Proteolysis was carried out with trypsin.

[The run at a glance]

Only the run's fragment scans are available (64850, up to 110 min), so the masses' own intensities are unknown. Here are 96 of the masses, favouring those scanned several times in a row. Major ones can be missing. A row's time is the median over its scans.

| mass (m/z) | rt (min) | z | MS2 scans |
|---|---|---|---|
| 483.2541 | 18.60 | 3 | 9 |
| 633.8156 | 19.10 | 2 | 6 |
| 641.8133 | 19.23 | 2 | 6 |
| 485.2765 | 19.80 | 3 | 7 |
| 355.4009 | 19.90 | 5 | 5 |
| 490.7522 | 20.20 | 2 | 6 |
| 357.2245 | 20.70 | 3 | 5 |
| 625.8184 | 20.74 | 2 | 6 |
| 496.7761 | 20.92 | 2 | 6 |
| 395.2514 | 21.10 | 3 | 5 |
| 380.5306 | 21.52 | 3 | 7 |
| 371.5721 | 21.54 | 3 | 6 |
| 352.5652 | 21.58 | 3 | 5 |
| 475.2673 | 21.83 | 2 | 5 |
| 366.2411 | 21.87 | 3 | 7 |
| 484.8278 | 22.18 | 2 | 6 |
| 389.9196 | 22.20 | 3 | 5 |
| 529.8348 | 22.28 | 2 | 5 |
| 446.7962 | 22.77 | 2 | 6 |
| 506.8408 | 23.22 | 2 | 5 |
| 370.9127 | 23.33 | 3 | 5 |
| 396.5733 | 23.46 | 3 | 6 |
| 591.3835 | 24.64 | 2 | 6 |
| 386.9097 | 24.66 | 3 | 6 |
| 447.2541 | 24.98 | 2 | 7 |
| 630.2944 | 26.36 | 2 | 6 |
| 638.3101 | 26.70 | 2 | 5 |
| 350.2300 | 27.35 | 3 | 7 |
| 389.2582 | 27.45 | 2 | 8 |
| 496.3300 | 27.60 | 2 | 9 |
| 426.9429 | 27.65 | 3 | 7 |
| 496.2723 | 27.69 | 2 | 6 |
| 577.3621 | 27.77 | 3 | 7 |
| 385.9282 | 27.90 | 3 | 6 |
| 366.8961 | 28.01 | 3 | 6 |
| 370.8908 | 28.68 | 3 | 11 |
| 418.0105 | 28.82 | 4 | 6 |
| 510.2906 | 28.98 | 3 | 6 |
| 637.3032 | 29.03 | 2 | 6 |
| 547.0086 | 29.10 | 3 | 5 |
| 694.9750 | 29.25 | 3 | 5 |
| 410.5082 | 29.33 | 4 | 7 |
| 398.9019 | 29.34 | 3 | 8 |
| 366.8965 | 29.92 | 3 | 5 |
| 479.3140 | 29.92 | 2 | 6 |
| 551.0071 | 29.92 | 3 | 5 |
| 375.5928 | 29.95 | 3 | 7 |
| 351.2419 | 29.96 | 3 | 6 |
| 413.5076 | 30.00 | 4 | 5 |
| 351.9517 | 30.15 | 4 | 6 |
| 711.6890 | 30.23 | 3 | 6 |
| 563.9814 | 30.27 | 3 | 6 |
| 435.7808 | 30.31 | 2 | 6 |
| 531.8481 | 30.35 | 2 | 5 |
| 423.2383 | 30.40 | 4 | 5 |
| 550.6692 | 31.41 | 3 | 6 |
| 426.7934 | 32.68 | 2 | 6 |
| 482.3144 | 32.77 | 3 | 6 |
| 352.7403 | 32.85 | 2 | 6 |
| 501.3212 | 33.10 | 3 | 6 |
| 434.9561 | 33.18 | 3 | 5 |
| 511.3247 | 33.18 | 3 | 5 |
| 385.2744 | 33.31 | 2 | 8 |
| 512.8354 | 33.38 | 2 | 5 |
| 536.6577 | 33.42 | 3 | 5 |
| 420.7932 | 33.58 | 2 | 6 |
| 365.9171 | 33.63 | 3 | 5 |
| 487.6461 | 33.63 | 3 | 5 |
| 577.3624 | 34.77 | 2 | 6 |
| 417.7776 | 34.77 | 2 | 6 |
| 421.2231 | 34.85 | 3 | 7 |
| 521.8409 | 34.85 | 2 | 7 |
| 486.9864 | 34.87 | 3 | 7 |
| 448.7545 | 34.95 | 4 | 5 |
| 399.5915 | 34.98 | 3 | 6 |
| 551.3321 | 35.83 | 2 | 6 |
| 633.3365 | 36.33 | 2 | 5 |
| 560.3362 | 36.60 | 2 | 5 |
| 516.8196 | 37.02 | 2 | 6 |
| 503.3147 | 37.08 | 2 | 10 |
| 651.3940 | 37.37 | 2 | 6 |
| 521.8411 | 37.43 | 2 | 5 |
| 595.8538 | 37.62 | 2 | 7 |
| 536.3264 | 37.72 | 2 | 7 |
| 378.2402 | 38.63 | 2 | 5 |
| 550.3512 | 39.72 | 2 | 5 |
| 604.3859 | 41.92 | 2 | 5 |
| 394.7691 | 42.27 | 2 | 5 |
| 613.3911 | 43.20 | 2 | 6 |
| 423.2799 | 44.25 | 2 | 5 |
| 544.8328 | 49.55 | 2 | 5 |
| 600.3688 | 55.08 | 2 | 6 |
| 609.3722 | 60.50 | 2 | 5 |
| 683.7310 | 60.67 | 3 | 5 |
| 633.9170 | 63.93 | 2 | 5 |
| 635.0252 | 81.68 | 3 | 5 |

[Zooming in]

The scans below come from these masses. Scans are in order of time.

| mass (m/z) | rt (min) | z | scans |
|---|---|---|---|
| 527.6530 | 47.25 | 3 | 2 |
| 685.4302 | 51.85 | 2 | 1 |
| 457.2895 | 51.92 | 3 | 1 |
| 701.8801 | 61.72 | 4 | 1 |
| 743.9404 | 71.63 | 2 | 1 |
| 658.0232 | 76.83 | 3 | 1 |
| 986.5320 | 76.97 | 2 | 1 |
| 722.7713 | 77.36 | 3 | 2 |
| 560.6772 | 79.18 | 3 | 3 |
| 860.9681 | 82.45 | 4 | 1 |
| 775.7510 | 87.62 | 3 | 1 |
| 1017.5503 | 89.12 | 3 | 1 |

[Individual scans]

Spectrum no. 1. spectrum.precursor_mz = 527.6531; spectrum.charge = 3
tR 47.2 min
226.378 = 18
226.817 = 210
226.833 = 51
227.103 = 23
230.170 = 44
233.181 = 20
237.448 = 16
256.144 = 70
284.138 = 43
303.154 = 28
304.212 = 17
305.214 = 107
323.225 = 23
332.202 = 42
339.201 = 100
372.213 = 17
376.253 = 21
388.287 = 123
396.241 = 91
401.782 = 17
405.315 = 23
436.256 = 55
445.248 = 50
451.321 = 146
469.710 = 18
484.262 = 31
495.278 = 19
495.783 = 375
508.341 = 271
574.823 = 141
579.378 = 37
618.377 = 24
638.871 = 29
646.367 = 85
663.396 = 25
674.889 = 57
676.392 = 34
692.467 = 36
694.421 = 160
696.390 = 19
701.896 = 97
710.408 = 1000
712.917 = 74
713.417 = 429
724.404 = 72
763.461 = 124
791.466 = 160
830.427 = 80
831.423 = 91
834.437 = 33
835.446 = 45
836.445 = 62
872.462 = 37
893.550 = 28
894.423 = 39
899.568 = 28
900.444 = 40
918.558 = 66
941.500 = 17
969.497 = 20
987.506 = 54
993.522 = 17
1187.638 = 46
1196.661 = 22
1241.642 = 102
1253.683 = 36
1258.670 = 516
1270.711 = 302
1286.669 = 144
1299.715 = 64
Fragment assignments:
451.32  y1
579.38  y2
692.47  y3
918.56  y5
436.26  b1
663.40  b3
332.20  b3++
445.25  b5++
646.37  b3-NH3
372.21  b4-NH3++
872.46  b5-NH3
305.21  tag ion
Best match: [TMTpro]-MARPEIQK[TMTpro], 0.90

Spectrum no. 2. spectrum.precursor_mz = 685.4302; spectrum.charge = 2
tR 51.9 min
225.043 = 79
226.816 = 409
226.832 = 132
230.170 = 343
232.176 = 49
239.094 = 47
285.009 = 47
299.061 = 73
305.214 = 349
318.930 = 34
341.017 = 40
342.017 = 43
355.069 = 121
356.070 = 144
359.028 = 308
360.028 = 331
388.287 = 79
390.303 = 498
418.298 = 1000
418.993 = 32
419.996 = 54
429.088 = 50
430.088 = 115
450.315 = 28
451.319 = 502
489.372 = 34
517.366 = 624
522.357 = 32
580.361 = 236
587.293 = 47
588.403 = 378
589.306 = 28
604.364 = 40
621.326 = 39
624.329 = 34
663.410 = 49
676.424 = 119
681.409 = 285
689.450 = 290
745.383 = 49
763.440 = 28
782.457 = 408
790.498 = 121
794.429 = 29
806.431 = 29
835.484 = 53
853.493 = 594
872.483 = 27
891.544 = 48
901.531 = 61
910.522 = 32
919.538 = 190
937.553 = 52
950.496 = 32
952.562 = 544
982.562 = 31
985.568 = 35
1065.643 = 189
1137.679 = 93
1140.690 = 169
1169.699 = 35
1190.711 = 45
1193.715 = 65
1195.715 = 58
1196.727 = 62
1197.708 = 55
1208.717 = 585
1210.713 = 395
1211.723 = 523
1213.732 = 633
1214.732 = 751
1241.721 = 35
Fragment assignments:
451.32  y1
580.36  y2
681.41  y3
782.46  y4
853.49  y5
952.56  y6
418.30  b1
517.37  b2
588.40  b3
689.45  b4
790.50  b5
919.54  b6
835.48  y5-H2O
901.53  b6-H2O
390.30  a1
489.37  a2
891.54  a6
676.42  precursor-H2O++
305.21  tag ion
Best match: [TMTpro]-IVATTEK[TMTpro], 0.99

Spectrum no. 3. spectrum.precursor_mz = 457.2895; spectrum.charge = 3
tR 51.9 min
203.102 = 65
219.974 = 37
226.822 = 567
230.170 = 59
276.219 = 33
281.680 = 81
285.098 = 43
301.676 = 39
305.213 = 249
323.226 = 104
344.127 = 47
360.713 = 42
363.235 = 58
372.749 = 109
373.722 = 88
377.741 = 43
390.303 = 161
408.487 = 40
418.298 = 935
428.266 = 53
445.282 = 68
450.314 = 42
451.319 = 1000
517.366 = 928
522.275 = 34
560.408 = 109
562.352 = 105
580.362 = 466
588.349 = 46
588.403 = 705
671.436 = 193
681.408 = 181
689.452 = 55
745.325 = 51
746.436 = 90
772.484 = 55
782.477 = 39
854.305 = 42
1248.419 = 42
The same neutral mass as scan 2, in a different charge state and at about the same time. The peaks in common include that scan's b1, b2, b3, b4, y1, y2 and y3.
Fragment assignments:
451.32  y1
580.36  y2
681.41  y3
418.30  b1
517.37  b2
588.40  b3
689.45  b4
562.35  y2-H2O
281.68  y2-H2O++
671.44  b4-H2O
772.48  b5-H2O
390.30  a1
560.41  a3
203.10  int TT
305.21  tag ion
Best match: [TMTpro]-IVATTEK[TMTpro], 0.98

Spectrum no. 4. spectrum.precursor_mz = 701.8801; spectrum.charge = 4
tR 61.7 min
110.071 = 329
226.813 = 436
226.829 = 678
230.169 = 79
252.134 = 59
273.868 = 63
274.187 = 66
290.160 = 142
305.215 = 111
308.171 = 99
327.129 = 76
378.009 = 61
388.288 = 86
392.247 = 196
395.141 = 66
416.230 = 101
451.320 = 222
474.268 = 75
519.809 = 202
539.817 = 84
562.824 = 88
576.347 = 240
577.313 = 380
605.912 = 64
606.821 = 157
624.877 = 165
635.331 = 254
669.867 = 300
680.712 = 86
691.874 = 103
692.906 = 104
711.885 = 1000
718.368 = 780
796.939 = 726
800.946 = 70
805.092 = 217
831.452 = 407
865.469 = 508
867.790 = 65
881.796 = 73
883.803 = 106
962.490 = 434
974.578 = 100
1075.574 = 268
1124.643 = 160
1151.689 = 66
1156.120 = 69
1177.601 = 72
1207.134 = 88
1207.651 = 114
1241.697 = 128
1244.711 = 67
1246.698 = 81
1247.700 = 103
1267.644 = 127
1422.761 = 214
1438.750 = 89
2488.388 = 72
Fragment assignments:
1124.64  y6
562.82  y6++
1422.76  y9
711.89  y9++
796.94  y11++
865.47  y12++
577.31  y12+++
1207.13  y19++
805.09  y19+++
392.25  b1
718.37  b5
831.45  b6
962.49  b7
1075.57  b8
606.82  b9++
635.33  b10++
691.87  b11++
308.17  int IHG
327.13  int PGGD
110.07  imm(H)
305.22  tag ion
Best match: [TMTpro]-SPGGDIMIHGLPSNPQK[TMTpro]YER, 0.90

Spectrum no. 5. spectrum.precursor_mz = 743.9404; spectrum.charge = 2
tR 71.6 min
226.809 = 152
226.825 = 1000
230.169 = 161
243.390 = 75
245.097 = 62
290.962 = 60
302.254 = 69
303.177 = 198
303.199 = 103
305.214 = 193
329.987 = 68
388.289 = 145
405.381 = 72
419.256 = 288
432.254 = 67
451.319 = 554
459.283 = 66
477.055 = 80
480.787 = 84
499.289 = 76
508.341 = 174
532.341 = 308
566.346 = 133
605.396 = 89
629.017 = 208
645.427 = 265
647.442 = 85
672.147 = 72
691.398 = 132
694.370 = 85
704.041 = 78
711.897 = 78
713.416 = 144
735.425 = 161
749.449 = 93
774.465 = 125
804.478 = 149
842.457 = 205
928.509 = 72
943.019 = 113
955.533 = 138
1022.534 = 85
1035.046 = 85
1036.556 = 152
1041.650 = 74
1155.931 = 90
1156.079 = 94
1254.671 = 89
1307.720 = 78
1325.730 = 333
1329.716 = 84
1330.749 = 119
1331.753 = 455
Fragment assignments:
451.32  y1
566.35  y2
713.42  y3
842.46  y4
955.53  y5
419.26  b1
532.34  b2
645.43  b3
774.47  b4
1036.56  b6
735.43  precursor-NH3++
305.21  tag ion
Best match: [TMTpro]-NLIEFDK[TMTpro], 0.99

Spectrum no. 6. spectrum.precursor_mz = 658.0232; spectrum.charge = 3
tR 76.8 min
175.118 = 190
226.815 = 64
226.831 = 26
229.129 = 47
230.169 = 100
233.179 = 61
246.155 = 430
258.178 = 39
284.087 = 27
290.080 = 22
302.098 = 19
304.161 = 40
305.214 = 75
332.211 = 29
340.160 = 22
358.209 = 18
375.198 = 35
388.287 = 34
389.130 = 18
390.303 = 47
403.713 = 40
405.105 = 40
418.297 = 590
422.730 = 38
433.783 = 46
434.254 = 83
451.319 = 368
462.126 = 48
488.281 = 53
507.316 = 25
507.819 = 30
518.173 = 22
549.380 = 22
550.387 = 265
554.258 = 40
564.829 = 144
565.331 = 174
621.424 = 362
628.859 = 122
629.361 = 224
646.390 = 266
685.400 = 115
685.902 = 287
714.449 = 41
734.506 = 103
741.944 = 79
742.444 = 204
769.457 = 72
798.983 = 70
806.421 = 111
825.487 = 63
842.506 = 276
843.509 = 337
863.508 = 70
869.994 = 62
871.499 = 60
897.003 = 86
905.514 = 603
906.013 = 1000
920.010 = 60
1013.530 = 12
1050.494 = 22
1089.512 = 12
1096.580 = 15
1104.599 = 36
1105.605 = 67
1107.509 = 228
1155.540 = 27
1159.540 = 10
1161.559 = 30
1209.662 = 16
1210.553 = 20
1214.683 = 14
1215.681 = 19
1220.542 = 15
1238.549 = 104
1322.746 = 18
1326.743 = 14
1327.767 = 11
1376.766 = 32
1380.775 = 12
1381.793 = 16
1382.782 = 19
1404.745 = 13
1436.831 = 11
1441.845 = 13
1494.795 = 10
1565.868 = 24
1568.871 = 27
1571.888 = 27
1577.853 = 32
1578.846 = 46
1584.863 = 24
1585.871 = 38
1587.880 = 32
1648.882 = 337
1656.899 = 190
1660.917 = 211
Fragment assignments:
451.32  y1
550.39  y2
621.42  y3
734.51  y4
418.30  b1
646.39  b3
806.42  b4
1050.49  b6
1107.51  b7
1238.55  b8
1220.54  b8-H2O
390.30  a1
1210.55  a8
284.09  int EDG-H2O
302.10  int EDG
389.13  int PMC[Carbamidomethyl]
405.11  int C[Carbamidomethyl]ED
462.13  int C[Carbamidomethyl]EDG
518.17  int PMC[Carbamidomethyl]E
305.21  tag ion
Best match: [TMTpro]-IPMC[Carbamidomethyl]EDGMIAVK[TMTpro], 0.99
Looks chimeric with: [TMTpro]-EK[TMTpro]FDQLLLEAR/3 at m/z 657.39, with y1 175.12, y2 246.16, y3 375.20, y4 488.28, y6 714.45, y7 842.51, y9 1104.60

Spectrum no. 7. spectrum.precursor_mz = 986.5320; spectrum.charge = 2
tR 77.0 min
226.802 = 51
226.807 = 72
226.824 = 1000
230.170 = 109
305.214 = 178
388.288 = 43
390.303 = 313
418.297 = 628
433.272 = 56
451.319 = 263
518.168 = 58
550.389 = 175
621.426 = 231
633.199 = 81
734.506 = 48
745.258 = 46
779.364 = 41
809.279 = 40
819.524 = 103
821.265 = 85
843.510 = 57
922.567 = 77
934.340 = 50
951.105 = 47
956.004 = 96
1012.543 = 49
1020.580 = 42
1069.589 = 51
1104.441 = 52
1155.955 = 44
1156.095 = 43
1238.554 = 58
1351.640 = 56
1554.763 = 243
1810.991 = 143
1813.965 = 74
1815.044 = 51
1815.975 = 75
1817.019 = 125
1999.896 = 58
Same neutral mass as scan 6, at another charge and at about the same time. Recurring here: scan 6's b1, b8, y1, y2, y3 and y4.
Fragment assignments:
451.32  y1
550.39  y2
621.43  y3
734.51  y4
922.57  y6
1554.76  y11
418.30  b1
1238.55  b8
1351.64  b9
1020.58  y7-NH3
390.30  a1
633.20  int PMC[Carbamidomethyl]ED
305.21  tag ion
Best match: [TMTpro]-IPMC[Carbamidomethyl]EDGMIAVK[TMTpro], 0.99

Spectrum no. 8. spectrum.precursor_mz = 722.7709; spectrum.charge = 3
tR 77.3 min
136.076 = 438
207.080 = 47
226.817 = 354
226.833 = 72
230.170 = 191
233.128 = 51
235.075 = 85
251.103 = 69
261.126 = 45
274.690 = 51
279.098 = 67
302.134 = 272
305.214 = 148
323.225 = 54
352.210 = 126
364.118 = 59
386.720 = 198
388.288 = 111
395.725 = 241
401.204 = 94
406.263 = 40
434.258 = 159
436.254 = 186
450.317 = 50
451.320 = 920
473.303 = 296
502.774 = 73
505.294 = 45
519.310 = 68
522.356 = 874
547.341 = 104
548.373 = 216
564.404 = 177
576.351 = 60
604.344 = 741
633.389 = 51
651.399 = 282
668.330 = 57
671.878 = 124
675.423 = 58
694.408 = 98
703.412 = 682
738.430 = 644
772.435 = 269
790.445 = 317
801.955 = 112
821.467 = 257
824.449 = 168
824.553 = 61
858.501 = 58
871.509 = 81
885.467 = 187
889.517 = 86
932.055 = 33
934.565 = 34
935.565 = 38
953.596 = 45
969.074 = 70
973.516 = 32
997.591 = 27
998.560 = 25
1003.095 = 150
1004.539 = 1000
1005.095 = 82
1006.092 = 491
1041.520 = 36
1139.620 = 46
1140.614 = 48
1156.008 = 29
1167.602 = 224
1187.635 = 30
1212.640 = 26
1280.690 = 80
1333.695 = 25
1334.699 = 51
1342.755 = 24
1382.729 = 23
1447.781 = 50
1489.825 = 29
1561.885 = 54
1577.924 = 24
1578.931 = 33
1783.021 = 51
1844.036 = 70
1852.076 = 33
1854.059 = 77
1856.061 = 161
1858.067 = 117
Fragment assignments:
451.32  y1
564.40  y2
824.55  y4
953.60  y5
434.26  b1
505.29  b2
1342.76  b6
671.88  b6++
1489.83  b7
801.96  b8++
858.50  b9++
406.26  a1
305.21  tag ion
Best match: [TMTpro]-EAFEK[TMTpro]EFIIK[TMTpro], 0.90

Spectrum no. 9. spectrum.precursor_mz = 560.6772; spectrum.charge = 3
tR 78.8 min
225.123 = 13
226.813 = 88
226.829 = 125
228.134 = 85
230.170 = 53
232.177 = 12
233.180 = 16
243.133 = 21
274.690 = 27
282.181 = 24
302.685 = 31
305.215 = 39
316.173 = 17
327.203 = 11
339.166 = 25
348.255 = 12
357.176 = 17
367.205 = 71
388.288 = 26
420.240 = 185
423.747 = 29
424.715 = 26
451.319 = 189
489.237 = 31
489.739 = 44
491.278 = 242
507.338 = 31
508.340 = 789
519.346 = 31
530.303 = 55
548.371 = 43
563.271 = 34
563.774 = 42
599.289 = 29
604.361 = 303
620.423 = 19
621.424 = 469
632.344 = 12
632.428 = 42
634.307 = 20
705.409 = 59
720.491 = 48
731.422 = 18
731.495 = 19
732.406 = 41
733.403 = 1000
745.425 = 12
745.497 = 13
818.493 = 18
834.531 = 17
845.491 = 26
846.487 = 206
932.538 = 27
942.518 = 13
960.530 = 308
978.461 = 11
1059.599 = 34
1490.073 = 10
Fragment assignments:
451.32  y1
508.34  y2
621.42  y3
720.49  y4
834.53  y5
420.24  b1
491.28  b2
604.36  b3
733.40  b4
846.49  b5
960.53  b6
1059.60  b7
942.52  b6-H2O
705.41  a4
818.49  a5
932.54  a6
225.12  int LE-H2O
228.13  int IN
243.13  int LE
327.20  int INV
339.17  int EIN-H2O
357.18  int EIN
305.22  tag ion
Best match: [TMTpro]-N[Deamidated]ALEINVLGK[TMTpro], 0.99

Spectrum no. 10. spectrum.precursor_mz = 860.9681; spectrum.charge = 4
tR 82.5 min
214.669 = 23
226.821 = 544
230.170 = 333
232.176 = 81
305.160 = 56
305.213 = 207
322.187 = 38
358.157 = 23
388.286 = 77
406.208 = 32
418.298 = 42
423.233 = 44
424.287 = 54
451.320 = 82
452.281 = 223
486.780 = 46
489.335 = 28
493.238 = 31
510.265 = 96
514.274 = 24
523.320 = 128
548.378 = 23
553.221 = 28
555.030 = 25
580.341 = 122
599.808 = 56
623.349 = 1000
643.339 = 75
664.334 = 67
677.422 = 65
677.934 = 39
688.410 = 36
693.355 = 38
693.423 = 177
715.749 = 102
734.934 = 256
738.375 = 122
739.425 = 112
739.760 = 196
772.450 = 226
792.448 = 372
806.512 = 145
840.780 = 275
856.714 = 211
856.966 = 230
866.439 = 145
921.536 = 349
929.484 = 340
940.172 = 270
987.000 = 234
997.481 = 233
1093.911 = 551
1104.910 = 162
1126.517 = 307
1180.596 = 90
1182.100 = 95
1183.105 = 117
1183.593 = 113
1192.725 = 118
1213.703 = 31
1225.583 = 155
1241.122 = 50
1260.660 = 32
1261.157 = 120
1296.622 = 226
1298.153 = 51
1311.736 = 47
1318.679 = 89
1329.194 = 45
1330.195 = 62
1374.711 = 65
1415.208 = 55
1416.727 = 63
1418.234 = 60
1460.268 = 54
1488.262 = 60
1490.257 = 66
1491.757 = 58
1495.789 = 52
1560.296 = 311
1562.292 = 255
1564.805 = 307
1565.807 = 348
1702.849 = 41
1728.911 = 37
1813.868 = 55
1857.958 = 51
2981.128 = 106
Fragment assignments:
322.19  y2
423.23  y3
510.27  y4
623.35  y5
738.38  y6
866.44  y7
997.48  y8
1126.52  y9
1225.58  y10
1296.62  y11
1728.91  y12
1857.96  y13
929.48  y13++
987.00  y14++
1260.66  y16++
840.78  y16+++
1374.71  y18++
452.28  b1
523.32  b2
580.34  b3
693.42  b4
806.51  b5
921.54  b6
677.42  b7++
734.93  b8++
792.45  b9++
856.97  b10++
715.75  b11+++
739.43  b12+++
772.45  b13+++
940.17  b17+++
305.16  y2-NH3
406.21  y3-NH3
493.24  y4-NH3
424.29  a1
856.71  precursor-NH3++++
305.21  tag ion
739.76  b12+++ 13C
Best match: [TMTpro]-FAGLIDK[TMTpro]DDEK[TMTpro]AVEMQDLSTFR, 0.99

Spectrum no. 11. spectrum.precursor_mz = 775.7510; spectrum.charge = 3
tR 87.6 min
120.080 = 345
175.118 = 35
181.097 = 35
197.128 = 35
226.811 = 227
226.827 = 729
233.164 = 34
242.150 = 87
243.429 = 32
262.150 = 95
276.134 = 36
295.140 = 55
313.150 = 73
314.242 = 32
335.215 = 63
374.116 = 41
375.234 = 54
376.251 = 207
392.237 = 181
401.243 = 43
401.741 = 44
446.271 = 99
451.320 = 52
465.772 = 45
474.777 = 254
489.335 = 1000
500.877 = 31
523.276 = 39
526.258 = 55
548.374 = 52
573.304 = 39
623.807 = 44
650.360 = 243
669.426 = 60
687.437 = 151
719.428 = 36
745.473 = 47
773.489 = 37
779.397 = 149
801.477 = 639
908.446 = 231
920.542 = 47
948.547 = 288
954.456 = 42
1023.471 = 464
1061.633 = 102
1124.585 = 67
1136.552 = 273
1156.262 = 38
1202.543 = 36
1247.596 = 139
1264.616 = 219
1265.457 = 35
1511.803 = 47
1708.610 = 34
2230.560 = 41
Fragment assignments:
175.12  y1
262.15  y2
375.23  y3
446.27  y4
650.36  y6
779.40  y7
908.45  y8
1023.47  y9
1136.55  y10
1264.62  y11
376.25  b1
489.34  b2
687.44  b4
801.48  b5
948.55  b6
1061.63  b7
1247.60  y11-NH3
623.81  y11-H2O++
669.43  b4-H2O
242.15  int IQ
276.13  int GFA
295.14  int PTN-H2O
313.15  int PTN
374.12  int DEE
573.30  int PTNFI
120.08  imm(F)
Best match: [TMTpro]-AIPTNFIQIDEEGFALSR, 0.99

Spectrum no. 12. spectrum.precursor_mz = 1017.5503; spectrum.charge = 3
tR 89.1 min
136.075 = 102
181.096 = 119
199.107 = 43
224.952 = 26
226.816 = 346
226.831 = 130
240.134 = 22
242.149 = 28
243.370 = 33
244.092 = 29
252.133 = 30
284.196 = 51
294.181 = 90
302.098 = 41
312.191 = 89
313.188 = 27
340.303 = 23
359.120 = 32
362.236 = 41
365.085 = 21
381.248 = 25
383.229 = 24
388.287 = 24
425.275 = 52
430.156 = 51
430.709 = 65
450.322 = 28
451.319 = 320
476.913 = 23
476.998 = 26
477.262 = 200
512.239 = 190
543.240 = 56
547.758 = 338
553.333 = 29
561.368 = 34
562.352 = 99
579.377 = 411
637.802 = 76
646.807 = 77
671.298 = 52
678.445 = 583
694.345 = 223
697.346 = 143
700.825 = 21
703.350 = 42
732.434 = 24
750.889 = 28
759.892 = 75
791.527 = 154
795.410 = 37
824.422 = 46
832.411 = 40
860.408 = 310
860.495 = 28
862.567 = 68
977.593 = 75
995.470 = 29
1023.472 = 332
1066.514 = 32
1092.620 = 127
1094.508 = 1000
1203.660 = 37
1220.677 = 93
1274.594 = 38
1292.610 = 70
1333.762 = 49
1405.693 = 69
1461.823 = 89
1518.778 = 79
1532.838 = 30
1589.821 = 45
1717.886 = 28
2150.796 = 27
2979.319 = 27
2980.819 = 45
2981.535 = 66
Fragment assignments:
451.32  y1
579.38  y2
678.45  y3
791.53  y4
862.57  y5
977.59  y6
1092.62  y7
1220.68  y8
1333.76  y9
1461.82  y11
362.24  b1
477.26  b2
697.35  b4
860.41  b5
1023.47  b6
1094.51  b7
1292.61  b9
1405.69  b10
1518.78  b11
1589.82  b12
1717.89  b14
561.37  y2-H2O
562.35  y2-NH3
1203.66  y8-NH3
1274.59  b9-H2O
832.41  a5
1066.51  a7
181.10  int PT-H2O
199.11  int PT
242.15  int LQ
244.09  int QD
284.20  int AIV
294.18  int PTL-H2O
302.10  int DDA
312.19  int PTL
313.19  int ALQ
359.12  int QDD
383.23  int APTL
425.28  int PTLL
430.16  int QDDA
553.33  int PTLLAG
136.08  imm(Y)
Best match: [TMTpro]-GN[Deamidated]GYYYAPTLLAGALQDDAIVQK[TMTpro], 0.99

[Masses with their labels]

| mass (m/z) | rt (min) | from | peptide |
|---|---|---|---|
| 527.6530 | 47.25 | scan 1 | [TMTpro]-MARPEIQK[TMTpro] |
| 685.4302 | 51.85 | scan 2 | [TMTpro]-IVATTEK[TMTpro] |
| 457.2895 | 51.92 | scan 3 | [TMTpro]-IVATTEK[TMTpro] |
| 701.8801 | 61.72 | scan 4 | [TMTpro]-SPGGDIMIHGLPSNPQK[TMTpro]YER |
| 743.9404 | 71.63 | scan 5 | [TMTpro]-NLIEFDK[TMTpro] |
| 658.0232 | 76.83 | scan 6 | [TMTpro]-IPMC[Carbamidomethyl]EDGMIAVK[TMTpro] |
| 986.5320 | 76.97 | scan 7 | [TMTpro]-IPMC[Carbamidomethyl]EDGMIAVK[TMTpro] |
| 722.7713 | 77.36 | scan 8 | [TMTpro]-EAFEK[TMTpro]EFIIK[TMTpro] |
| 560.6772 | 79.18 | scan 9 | [TMTpro]-N[Deamidated]ALEINVLGK[TMTpro] |
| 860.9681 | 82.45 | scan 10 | [TMTpro]-FAGLIDK[TMTpro]DDEK[TMTpro]AVEMQDLSTFR |
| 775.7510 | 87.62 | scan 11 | [TMTpro]-AIPTNFIQIDEEGFALSR |
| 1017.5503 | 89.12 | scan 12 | [TMTpro]-GN[Deamidated]GYYYAPTLLAGALQDDAIVQK[TMTpro] |